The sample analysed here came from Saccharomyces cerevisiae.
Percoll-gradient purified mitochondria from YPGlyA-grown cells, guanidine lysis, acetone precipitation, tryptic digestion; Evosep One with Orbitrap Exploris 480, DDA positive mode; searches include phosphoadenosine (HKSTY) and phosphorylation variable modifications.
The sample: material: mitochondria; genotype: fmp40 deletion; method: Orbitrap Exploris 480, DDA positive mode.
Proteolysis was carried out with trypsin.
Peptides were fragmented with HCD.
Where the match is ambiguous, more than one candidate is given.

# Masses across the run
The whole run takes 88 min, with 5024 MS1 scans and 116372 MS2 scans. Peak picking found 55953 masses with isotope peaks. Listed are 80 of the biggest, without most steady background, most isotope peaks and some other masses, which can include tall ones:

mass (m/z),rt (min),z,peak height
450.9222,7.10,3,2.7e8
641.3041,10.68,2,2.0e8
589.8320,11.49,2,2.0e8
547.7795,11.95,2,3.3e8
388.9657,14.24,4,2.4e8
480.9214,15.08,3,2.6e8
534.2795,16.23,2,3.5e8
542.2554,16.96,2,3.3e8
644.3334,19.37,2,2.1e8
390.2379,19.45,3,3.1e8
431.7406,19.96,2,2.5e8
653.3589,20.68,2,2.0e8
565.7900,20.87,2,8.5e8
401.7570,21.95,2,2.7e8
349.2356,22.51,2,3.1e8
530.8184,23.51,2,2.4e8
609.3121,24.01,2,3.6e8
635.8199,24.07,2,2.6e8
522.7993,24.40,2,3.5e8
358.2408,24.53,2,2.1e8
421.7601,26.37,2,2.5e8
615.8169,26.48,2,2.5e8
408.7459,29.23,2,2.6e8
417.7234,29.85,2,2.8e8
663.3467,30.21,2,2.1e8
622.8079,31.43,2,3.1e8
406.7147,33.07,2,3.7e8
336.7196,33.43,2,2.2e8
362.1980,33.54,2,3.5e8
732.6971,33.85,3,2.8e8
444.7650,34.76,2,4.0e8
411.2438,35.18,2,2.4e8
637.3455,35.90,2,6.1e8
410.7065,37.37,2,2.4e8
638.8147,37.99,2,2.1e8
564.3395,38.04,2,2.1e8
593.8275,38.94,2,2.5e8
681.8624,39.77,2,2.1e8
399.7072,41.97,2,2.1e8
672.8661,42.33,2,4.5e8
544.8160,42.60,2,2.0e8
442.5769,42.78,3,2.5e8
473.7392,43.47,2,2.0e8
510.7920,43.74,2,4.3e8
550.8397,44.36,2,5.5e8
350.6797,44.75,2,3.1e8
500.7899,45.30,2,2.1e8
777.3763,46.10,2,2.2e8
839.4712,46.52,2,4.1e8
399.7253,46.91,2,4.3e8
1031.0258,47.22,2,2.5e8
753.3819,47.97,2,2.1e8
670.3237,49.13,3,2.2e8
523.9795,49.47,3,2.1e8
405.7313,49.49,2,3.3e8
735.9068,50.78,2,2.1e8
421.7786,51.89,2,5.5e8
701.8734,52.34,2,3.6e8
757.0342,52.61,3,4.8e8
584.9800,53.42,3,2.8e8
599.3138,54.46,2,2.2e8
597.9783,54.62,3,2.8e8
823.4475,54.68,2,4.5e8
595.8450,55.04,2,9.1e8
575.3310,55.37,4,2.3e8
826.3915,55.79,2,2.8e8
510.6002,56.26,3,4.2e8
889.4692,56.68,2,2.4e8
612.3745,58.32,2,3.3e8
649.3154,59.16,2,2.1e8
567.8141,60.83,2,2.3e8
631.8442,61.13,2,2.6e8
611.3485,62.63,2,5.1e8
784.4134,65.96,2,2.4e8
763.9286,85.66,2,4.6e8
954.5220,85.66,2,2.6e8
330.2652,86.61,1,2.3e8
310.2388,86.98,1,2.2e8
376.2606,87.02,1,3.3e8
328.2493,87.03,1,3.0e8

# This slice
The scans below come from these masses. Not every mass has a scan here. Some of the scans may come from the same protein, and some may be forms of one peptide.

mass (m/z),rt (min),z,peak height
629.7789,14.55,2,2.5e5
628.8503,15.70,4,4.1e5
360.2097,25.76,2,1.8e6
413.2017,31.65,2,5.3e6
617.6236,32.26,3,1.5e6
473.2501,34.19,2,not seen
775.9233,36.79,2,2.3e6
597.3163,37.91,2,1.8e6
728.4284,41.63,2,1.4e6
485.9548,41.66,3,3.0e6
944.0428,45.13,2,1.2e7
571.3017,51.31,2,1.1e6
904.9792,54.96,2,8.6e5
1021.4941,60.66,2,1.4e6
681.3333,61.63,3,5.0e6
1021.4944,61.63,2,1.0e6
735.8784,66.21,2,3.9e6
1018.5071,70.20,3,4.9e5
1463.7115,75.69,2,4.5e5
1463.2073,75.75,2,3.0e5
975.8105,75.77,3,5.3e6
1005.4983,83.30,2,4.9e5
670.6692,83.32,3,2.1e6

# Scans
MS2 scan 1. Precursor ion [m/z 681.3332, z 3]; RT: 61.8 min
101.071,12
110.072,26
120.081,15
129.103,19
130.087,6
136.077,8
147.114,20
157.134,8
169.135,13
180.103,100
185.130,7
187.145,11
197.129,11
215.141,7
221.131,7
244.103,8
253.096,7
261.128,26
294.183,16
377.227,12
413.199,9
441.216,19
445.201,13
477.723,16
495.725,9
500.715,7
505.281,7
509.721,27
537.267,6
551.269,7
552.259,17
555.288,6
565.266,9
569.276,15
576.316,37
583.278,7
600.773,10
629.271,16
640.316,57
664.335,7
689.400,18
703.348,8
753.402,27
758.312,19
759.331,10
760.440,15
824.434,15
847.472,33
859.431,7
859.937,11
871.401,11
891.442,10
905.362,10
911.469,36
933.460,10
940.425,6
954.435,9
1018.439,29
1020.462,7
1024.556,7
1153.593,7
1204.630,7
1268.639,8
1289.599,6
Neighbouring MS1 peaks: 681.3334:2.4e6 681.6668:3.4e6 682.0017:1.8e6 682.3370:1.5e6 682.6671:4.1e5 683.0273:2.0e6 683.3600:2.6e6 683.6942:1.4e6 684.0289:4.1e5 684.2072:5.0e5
Leading candidate: IM[+15.9949]TFQHDEISAIAQM[+15.9949]FK
Probability: 0.99
Source protein: Mitochondrial distribution and morphology protein 38 (MDM38, Q08179)
Fragment matches:
640.316 → y5+
576.316 → y5-CH4SO+
911.469 → y8+
847.472 → y8-CH4SO+
1018.439 → b8+
753.402 → y6+
509.721 → b8++
261.128 → b2+
110.072 → imm H
147.114 → y1+
441.216 → y3+
129.103 → y1-H2O+
689.400 → y6-CH4SO+
552.259 → y4-NH3+
294.183 → y2+
120.081 → imm F
569.276 → y4+
824.434 → y7+
760.440 → y7-CH4SO+
445.201 → b7++
101.071 → imm Q
859.937 → y15-CH4SO++ isotope
197.129 → b2-CH4SO+
600.773 → b10-H2O++
891.442 → y15++
954.435 → b8-CH4SO+
157.134 → AI-CO internal
703.348 → y12++
1268.639 → y11+
1024.556 → y9+
505.281 → y4-CH4SO+
500.715 → b8-H2O++
185.130 → AI internal
1204.630 → y11-CH4SO+
551.269 → y4-H2O+
859.431 → y15-CH4SO++
1153.593 → y10+
253.096 → HD internal
130.087 → y1-NH3+
1289.599 → b11+

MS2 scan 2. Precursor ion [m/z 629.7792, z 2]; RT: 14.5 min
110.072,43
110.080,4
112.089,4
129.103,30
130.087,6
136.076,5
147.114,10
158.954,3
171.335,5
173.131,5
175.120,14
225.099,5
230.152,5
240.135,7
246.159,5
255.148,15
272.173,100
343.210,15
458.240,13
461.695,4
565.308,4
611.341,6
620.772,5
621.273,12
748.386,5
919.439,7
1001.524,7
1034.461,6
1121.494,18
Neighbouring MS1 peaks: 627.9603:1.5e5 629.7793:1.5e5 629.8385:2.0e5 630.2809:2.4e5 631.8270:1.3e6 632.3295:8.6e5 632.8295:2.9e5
Leading candidate: not identified

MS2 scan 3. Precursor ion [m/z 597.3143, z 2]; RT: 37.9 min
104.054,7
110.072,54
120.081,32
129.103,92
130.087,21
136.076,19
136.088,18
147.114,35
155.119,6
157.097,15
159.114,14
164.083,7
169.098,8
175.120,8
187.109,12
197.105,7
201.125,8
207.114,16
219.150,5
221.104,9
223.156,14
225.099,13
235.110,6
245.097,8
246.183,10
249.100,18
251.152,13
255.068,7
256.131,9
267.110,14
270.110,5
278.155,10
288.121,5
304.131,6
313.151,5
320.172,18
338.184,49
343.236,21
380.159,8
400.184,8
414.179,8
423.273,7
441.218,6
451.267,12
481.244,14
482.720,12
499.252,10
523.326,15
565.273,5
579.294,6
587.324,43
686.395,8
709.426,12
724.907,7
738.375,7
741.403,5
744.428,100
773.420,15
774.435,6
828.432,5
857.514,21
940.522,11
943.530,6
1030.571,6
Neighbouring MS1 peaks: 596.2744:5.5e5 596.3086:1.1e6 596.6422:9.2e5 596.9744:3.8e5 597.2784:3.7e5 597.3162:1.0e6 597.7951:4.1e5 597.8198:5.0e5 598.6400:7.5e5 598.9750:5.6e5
Leading candidate: VSSFSVPM[+15.9949]PVK
Probability: 0.90
Source protein: Sorting assembly machinery 35 kDa subunit (SAM35, P14693)
Fragment matches:
129.103 → y1-H2O+
587.324 → y5+
147.114 → y1+
120.081 → imm F
130.087 → y1-NH3+
343.236 → y3+
523.326 → y5-CH4SO+
773.420 → y7+
159.114 → a2+
709.426 → y7-CH4SO+
187.109 → b2+
246.183 → y2+
256.131 → b3-H2O+
169.098 → b2-H2O+
686.395 → y6+
104.054 → imm M
943.530 → y9-CH4SO+
441.218 → VPM[+15.9949]P internal

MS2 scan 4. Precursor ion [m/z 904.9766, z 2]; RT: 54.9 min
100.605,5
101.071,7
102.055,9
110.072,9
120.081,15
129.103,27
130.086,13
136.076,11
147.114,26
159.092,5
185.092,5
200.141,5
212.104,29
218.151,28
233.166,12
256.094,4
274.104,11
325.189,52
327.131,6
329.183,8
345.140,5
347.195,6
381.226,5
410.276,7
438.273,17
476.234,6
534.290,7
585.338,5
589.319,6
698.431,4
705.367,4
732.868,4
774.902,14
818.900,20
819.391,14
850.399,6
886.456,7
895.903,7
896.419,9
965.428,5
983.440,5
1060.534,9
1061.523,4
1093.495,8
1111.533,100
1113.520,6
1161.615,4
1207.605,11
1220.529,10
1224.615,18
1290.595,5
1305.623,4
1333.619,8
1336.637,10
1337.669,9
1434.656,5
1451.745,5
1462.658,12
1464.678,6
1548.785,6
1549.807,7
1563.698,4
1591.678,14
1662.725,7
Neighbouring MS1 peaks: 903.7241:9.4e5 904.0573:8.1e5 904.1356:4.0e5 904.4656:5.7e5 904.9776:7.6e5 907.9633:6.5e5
Leading candidate: LFPNLLPSTYESGKDK
Probability: 0.90
Source protein: Mitochondrial distribution and morphology protein 38 (MDM38, Q08179)
Fragment matches:
1111.533 → y10+
325.189 → PNL internal
129.103 → y1-H2O+
147.114 → y1+
1224.615 → y11+
438.273 → PNLL internal
120.081 → imm F
774.902 → y14++
130.086 → y1-NH3+
233.166 → a2+
136.076 → imm Y
274.104 → ESG internal
102.055 → imm E
534.290 → y5+
1548.785 → y14+
585.338 → b5+
1451.745 → y13+
698.431 → b6+
256.094 → ESG-H2O internal

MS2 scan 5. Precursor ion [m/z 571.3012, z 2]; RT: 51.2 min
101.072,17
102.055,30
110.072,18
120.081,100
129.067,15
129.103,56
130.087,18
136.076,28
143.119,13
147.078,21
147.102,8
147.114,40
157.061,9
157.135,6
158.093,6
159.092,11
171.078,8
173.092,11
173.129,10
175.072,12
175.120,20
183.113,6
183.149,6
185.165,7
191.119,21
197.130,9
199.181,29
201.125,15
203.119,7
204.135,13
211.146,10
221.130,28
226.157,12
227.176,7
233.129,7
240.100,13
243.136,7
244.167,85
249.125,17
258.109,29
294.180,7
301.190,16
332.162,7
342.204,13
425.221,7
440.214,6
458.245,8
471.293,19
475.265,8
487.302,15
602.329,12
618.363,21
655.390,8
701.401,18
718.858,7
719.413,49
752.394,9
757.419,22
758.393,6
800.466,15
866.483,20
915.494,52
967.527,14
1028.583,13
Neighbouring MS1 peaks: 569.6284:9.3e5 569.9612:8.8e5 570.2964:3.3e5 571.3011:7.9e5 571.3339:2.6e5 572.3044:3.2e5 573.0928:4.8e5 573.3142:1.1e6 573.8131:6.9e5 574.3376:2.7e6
Leading candidate: SSTFTFGGLPK
Probability: 0.99
Source protein: Mitochondrial distribution and morphology protein 38 (MDM38, Q08179)
Fragment matches:
120.081 → imm F
244.167 → y2+
129.103 → y1-H2O+
719.413 → y7+
147.114 → y1+
258.109 → b3-H2O+
221.130 → TF-CO internal
147.078 → a2+
618.363 → y6+
866.483 → y8+
471.293 → y5+
130.087 → y1-NH3+
701.401 → y7-H2O+
249.125 → TF internal
967.527 → y9+
175.072 → b2+
226.157 → y2-H2O+
211.146 → LP internal
157.061 → b2-H2O+
475.265 → y9-H2O++
183.149 → LP-CO internal

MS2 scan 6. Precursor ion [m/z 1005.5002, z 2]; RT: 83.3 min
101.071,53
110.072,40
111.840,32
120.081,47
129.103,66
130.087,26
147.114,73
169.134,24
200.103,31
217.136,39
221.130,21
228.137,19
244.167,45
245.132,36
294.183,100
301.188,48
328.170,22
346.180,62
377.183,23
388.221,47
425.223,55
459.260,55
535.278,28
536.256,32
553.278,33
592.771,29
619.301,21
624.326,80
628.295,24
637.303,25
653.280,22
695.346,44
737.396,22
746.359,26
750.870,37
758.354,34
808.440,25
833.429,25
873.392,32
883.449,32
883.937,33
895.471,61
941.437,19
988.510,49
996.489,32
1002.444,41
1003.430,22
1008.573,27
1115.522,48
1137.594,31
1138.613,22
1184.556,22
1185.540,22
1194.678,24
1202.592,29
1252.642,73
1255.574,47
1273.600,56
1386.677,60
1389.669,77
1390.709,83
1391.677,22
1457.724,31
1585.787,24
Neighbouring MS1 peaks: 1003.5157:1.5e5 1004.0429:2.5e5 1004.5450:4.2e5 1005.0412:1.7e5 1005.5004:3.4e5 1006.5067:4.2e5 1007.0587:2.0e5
Leading candidate: IMTFQHDEISAIAQMFK
Probability: 0.99
Source protein: Mitochondrial distribution and morphology protein 38 (MDM38, Q08179)
Fragment matches:
294.183 → y2+
624.326 → y5+
1389.669 → y12+
1252.642 → y11+
147.114 → y1+
129.103 → y1-H2O+
346.180 → b3+
895.471 → y8+
1386.677 → b12+
1273.600 → b11+
425.223 → y3+
101.071 → imm Q
1115.522 → b9+
120.081 → imm F
1255.574 → b11-H2O+
695.346 → y12++
1002.444 → b8+
110.072 → imm H
217.136 → a2+
750.870 → y13-NH3++
245.132 → b2+
758.354 → b6+
553.278 → y4+
883.449 → y15++
536.256 → y4-NH3+
873.392 → b7+
996.489 → p-H2O++
1457.724 → b13+
1137.594 → y10+
200.103 → AQ internal
592.771 → b10-H2O++
1008.573 → y9+
130.087 → y1-NH3+
637.303 → b11++
808.440 → y7+
1585.787 → b14+
628.295 → b11-H2O++
377.183 → TFQ internal
737.396 → y6+
328.170 → b3-H2O+
1185.540 → b10-NH3+
1184.556 → b10-H2O+

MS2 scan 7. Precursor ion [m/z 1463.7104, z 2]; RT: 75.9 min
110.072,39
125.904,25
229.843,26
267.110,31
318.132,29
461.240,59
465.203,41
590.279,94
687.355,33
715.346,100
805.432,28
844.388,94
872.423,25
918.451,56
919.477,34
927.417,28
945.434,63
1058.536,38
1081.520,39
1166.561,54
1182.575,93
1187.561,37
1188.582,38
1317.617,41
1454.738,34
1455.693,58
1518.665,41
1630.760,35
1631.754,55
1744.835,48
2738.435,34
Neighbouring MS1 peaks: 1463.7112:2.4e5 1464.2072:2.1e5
Leading candidate: TSEFLHETLEESN[+0.9840]LITYNTIENAEK
Probability: 0.80
Alternative assignments: TSEFLHETLEESNLITYNTIENAEK picked at isotope +1 0.10
Either deamidation, or the instrument picked a heavier isotope.
Source protein: Mitochondrial distribution and morphology protein 38 (MDM38, Q08179)
Fragment matches, assuming the first:
715.346 → b6+
844.388 → b7+
590.279 → y5+
1182.575 → y10+
945.434 → b8+
461.240 → y4+
918.451 → y8+
1631.754 → b14+
1166.561 → y20-NH3++
1744.835 → b15+
465.203 → b4+
1317.617 → b23-NH3++
1518.665 → b13+
110.072 → imm H
1081.520 → y9+
1058.536 → b9+
1187.561 → b10+
687.355 → a6+
267.110 → HE internal
318.132 → b3+
927.417 → b8-H2O+

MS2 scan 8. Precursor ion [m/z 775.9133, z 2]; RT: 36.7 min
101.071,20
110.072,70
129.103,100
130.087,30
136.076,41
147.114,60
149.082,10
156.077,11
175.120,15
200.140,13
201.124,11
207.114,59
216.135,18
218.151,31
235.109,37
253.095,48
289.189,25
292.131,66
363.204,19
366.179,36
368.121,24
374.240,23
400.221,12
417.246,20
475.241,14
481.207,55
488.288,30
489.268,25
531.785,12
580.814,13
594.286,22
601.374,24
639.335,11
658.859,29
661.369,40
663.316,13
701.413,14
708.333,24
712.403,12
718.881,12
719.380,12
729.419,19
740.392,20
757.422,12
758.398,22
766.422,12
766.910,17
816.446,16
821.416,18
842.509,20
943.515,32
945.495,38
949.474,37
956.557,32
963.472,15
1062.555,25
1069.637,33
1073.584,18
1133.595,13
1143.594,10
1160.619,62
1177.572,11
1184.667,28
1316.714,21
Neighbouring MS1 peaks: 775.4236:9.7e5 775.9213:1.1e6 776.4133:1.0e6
Leading candidate: AYGVSKEDLVDNLK
Probability: 0.99
Source protein: Mitochondrial distribution and morphology protein 38 (MDM38, Q08179)
Fragment matches:
129.103 → y1-H2O+
292.131 → b3+
1160.619 → y10+
147.114 → y1+
207.114 → a2+
136.076 → imm Y
945.495 → y8+
235.109 → b2+
130.087 → y1-NH3+
658.859 → y12++
1062.555 → b10+
489.268 → y4+
374.240 → y3+
1316.714 → y12+
740.392 → y13++
1073.584 → y9+
766.910 → p-H2O++
816.446 → y7+
963.472 → b9+
701.413 → y6+
580.814 → y10++
400.221 → y7-NH3++
531.785 → b10++
1177.572 → b11+
1143.594 → y10-NH3+

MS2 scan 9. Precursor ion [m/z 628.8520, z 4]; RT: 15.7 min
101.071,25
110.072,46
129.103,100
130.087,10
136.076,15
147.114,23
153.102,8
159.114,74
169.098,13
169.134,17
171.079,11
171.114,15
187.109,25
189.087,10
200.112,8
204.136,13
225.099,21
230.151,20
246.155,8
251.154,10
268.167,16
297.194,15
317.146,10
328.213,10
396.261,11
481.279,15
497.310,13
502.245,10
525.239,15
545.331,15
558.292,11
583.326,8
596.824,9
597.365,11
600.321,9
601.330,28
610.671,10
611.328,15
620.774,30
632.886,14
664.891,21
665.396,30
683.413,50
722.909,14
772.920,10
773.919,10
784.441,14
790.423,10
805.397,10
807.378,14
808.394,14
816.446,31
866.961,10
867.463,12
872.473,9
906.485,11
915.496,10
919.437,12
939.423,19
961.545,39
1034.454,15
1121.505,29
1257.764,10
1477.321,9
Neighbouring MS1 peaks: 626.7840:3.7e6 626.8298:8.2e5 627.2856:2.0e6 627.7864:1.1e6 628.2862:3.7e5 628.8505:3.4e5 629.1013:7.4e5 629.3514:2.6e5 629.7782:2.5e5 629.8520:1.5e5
Leading candidate: SVTKPVAPTSTDAPAKPKETLM[+15.9949]VK
Probability: 0.90
Source protein: Mitochondrial distribution and morphology protein 38 (MDM38, Q08179)
Fragment matches:
129.103 → y1-H2O+
159.114 → a2+
683.413 → b7+
961.545 → y8+
816.446 → y15++
665.396 → b7-H2O+
187.109 → b2+
147.114 → y1+
664.891 → y12++
268.167 → PVA internal
481.279 → y8++
545.331 → y9++
297.194 → PAK internal
632.886 → y12-CH4SO++
784.441 → y15-CH4SO++
169.098 → b2-H2O+
867.463 → y16++ isotope
906.485 → y17-H2O++
396.261 → KPVA internal
866.961 → y16++
130.087 → y1-NH3+
915.496 → y17++
610.671 → y17+++
772.920 → y14++
200.112 → b4-NH3++

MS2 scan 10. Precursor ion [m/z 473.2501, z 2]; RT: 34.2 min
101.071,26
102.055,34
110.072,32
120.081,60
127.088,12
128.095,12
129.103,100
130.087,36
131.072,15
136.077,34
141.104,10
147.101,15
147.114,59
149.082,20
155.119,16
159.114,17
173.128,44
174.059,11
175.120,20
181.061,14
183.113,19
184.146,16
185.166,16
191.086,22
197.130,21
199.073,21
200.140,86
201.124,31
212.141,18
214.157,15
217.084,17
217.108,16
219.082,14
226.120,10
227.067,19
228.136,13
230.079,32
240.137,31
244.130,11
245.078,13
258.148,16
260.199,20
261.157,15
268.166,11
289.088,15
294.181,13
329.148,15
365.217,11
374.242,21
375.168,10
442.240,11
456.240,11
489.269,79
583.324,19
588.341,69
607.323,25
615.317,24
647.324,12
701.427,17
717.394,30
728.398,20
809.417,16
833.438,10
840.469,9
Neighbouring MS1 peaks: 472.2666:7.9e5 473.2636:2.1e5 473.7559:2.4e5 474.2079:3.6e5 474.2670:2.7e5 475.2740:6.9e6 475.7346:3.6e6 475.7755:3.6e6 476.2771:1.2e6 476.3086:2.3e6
Against scan 8, the neutral mass is about 605.33 Da lighter. Recurring here: that scan's y1+, y3+, y4+ and y6+.
Leading candidate: EDLVDNLK
Probability: 0.99
Source protein: Mitochondrial distribution and morphology protein 38 (MDM38, Q08179)
Fragment matches:
129.103 → y1-H2O+
489.269 → y4+
588.341 → y5+
147.114 → y1+
130.087 → y1-NH3+
102.055 → a1+
374.242 → y3+
260.199 → y2+
227.067 → b2-H2O+
701.427 → y6+
217.084 → a2+
329.148 → VDN internal
245.078 → b2+

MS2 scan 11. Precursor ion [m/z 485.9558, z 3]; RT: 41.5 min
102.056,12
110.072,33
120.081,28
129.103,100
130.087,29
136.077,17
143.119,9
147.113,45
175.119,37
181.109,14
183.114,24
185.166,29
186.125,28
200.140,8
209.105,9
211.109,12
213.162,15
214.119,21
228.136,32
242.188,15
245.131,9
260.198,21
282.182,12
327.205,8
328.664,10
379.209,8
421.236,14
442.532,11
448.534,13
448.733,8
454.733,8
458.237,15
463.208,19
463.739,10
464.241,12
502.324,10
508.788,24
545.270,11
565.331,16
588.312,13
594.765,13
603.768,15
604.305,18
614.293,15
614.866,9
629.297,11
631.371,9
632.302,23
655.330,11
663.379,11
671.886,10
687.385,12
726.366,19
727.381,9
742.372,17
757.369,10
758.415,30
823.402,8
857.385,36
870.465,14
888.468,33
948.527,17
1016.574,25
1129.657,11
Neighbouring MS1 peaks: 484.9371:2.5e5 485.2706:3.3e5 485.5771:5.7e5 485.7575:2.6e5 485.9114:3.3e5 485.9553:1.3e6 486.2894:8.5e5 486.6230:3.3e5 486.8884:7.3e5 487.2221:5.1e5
Leading candidate: LNVLKEQEELIK
Probability: 0.99
Source protein: Mitochondrial distribution and morphology protein 38 (MDM38, Q08179)
Fragment matches:
129.103 → y1-H2O+
147.113 → y1+
888.468 → y7+
228.136 → b2+
130.087 → y1-NH3+
1016.574 → y8+
508.788 → y8++
260.198 → y2+
565.331 → y9++
242.188 → y2-H2O+
870.465 → y7-H2O+
102.056 → imm E
211.109 → b2-NH3+
663.379 → y11-NH3++
1129.657 → y9+
502.324 → y4+
671.886 → y11++
631.371 → y5+
614.866 → y10++
200.140 → a2+
327.205 → b3+
Apparently also in the isolation window: RVSDSSPPFMFGK (3+, m/z 485.58): b4+ 458.237, b5+ 545.270, b6+ 632.302, y6+ 726.366

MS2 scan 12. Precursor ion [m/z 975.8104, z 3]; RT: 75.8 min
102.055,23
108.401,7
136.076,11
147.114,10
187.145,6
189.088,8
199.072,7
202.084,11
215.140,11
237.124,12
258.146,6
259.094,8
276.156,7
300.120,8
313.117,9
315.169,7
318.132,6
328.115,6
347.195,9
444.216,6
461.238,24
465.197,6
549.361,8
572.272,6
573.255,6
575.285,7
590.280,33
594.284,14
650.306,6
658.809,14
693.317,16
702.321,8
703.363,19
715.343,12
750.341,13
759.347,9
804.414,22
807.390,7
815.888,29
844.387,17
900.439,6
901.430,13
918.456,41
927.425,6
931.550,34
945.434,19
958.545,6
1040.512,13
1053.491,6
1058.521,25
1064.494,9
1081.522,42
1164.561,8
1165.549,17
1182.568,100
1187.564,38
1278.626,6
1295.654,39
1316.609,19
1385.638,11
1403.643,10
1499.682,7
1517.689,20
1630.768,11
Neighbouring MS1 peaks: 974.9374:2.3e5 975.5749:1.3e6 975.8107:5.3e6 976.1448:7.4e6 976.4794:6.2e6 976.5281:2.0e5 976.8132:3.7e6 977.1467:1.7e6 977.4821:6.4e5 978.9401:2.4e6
Leading candidate: TSEFLHETLEESNLITYNTIENAEK
Probability: 0.99
Source protein: Mitochondrial distribution and morphology protein 38 (MDM38, Q08179)
Fragment matches:
1182.568 → y10+
1081.522 → y9+
918.456 → y8+
1295.654 → y11+
1187.564 → b10+
590.280 → y5+
815.888 → b14++
1058.521 → b9+
461.238 → y4+
102.055 → imm E
804.414 → y7+
1517.689 → b13+
1316.609 → b11+
945.434 → b8+
703.363 → y6+
1165.549 → y10-NH3+
844.387 → b7+
693.317 → b12-H2O++
594.284 → b10++
658.809 → b11++
750.341 → b13-H2O++
1040.512 → b9-H2O+
901.430 → y8-NH3+
715.343 → b6+
215.140 → TL internal
1385.638 → b12-H2O+
1630.768 → b14+
136.076 → imm Y
202.084 → SN internal
147.114 → y1+
1403.643 → b12+
1064.494 → y9-NH3+
347.195 → y3+
759.347 → b13++
259.094 → EE internal
1164.561 → y10-H2O+
189.088 → b2+
300.120 → b3-H2O+
702.321 → b12++
315.169 → SNL internal
1499.682 → b13-H2O+
276.156 → y2+
572.272 → y5-H2O+
573.255 → y5-NH3+
465.197 → b4+
1278.626 → y11-NH3+
444.216 → y4-NH3+
318.132 → b3+
927.425 → b8-H2O+
900.439 → y8-H2O+
258.146 → y2-H2O+
187.145 → TL-CO internal

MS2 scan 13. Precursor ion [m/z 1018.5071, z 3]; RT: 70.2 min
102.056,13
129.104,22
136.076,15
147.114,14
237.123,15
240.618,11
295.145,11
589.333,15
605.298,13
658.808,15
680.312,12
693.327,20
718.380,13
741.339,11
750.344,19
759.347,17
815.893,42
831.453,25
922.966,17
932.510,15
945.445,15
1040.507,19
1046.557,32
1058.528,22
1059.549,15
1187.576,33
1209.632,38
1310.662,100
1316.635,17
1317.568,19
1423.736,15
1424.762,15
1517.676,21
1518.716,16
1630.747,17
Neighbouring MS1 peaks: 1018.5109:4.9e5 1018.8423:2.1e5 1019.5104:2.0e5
Relative to scan 12, the neutral mass is about 128.09 Da heavier. Shared peaks include scan 12's b9+, b10+, b11++, b13+, b13++, b14+, b14++ and y1+. Shifted by that mass: scan 12's y4+ to 589.333 (y5+ here), y5+ to 718.380 (y6+ here), y6+ to 831.453 (y7+ here), y7+ to 932.510 (y8+ here), y8+ to 1046.557 (y9+ here).
Leading candidate: TSEFLHETLEESNLITYNTIENAEKK
Probability: 0.99
Source protein: Mitochondrial distribution and morphology protein 38 (MDM38, Q08179)
Fragment matches:
1310.662 → y11+
815.893 → b14++
1209.632 → y10+
1187.576 → b10+
1046.557 → y9+
831.453 → y7+
1058.528 → b9+
129.104 → y1-H2O+
1517.676 → b13+
693.327 → b12-H2O++
1040.507 → b9-H2O+
750.344 → b13-H2O++
922.966 → b16++
1316.635 → b23-H2O++
1630.747 → b14+
759.347 → b13++
589.333 → y5+
945.445 → b8+
658.808 → b11++
1423.736 → y12+
136.076 → imm Y
932.510 → y8+
147.114 → y1+
605.298 → y10++
718.380 → y6+
102.056 → imm E

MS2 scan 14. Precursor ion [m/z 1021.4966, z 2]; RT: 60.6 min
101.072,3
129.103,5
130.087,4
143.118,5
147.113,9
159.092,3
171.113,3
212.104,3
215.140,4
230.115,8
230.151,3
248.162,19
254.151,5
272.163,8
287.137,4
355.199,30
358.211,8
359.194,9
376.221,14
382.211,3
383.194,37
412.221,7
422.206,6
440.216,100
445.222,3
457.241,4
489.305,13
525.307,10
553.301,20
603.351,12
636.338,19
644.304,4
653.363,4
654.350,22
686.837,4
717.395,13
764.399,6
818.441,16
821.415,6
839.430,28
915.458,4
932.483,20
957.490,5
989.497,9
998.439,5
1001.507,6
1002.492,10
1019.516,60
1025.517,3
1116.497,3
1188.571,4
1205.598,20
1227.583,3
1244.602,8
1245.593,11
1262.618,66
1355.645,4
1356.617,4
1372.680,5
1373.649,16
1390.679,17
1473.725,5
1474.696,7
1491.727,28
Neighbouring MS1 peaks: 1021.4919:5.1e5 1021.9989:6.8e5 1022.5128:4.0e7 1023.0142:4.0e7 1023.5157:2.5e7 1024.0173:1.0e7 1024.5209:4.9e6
Leading candidate: IM[+15.9949]TFQHDEISAIAQM[+15.9949]FK
Probability: 0.60
Alternative assignments: anything else 0.40
Source protein: Mitochondrial distribution and morphology protein 38 (MDM38, Q08179), if the peptide is right
Fragment matches:
147.113 → y1+
989.497 → p-CH4SO++
129.103 → y1-H2O+
1473.725 → b13+
130.087 → y1-NH3+
101.072 → imm Q

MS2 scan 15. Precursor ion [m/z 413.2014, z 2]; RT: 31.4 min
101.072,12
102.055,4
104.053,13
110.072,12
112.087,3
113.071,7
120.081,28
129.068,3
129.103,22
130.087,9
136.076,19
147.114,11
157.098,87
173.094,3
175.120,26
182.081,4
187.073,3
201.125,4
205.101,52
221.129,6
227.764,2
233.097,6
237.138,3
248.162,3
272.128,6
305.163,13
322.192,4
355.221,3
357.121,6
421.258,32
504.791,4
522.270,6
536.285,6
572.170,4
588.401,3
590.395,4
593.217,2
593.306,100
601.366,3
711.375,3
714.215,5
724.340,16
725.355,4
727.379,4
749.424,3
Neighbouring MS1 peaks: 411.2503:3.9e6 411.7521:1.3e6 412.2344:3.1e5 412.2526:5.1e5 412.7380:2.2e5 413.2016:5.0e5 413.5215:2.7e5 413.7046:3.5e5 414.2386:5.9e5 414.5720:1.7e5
Leading candidate: TMGDVFR
Probability: 0.99
Source protein: Mitochondrial distribution and morphology protein 38 (MDM38, Q08179)
Fragment matches:
593.306 → y5+
205.101 → a2+
421.258 → y3+
120.081 → imm F
175.120 → y1+
104.053 → imm M
305.163 → y2-NH3+
272.128 → GDV internal
536.285 → y4+
233.097 → b2+
322.192 → y2+
112.087 → imm R-NH3

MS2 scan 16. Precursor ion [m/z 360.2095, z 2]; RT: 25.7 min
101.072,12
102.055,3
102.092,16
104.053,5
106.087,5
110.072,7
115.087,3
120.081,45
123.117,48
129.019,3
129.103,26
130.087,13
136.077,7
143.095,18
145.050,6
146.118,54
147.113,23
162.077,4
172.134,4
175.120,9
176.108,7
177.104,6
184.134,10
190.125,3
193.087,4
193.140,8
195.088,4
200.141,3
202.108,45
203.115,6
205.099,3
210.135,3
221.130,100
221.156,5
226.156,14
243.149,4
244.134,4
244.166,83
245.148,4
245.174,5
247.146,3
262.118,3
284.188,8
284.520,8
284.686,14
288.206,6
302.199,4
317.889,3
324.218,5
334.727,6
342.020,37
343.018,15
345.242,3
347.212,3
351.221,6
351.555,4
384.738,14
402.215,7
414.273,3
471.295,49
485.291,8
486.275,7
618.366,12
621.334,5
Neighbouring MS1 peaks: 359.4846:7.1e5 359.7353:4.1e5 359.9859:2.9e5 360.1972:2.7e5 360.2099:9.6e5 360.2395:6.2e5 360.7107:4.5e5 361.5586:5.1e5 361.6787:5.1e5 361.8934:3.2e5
Relative to scan 5, the neutral mass is about 422.18 Da lighter. Recurring here: that scan's y1+, y2+, y5+ and y6+.
Leading candidate: TFGGLPK
Probability: 0.98
Source protein: Mitochondrial distribution and morphology protein 38 (MDM38, Q08179)
Fragment matches:
221.130 → a2+
244.166 → y2+
471.295 → y5+
120.081 → imm F
129.103 → y1-H2O+
147.113 → y1+
226.156 → y2-H2O+
130.087 → y1-NH3+
618.366 → y6+
262.118 → FGG internal
414.273 → y4+

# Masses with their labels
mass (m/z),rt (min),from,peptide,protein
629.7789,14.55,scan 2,no label,-
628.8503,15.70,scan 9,SVTKPVAPTSTDAPAKPKETLM[+15.9949]VK,MDM38
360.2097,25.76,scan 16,TFGGLPK,MDM38
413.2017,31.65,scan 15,TMGDVFR,MDM38
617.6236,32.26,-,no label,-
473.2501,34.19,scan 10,EDLVDNLK,MDM38
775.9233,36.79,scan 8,AYGVSKEDLVDNLK,MDM38
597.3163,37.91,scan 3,VSSFSVPM[+15.9949]PVK,SAM35
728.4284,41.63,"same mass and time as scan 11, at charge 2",LNVLKEQEELIK,MDM38
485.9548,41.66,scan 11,LNVLKEQEELIK,MDM38
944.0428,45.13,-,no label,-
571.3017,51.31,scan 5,SSTFTFGGLPK,MDM38
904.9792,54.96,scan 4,LFPNLLPSTYESGKDK,MDM38
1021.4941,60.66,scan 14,IM[+15.9949]TFQHDEISAIAQM[+15.9949]FK (uncertain),"MDM38, if the peptide is right"
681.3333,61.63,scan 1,IM[+15.9949]TFQHDEISAIAQM[+15.9949]FK,MDM38
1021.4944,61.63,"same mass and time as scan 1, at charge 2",IM[+15.9949]TFQHDEISAIAQM[+15.9949]FK,MDM38
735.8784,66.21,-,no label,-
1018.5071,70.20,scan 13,TSEFLHETLEESNLITYNTIENAEKK,MDM38
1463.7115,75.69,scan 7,TSEFLHETLEESN[+0.9840]LITYNTIENAEK (uncertain),MDM38
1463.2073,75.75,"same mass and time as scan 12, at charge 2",TSEFLHETLEESNLITYNTIENAEK,MDM38
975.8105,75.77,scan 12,TSEFLHETLEESNLITYNTIENAEK,MDM38
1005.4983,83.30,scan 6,IMTFQHDEISAIAQMFK,MDM38
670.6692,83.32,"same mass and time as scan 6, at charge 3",IMTFQHDEISAIAQMFK,MDM38

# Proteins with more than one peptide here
- Scans 1, 4, 5, 6, 7, 8, 9, 10, 11, 12, 13, 15 and 16: 11 peptides of Mitochondrial distribution and morphology protein 38 (MDM38, Q08179). These scans cover residues 63-86, 132-138, 161-176, 190-215, 233-249, 322-335, 354-364 and 515-526 of its 573 residues. Scan 14 may belong here too.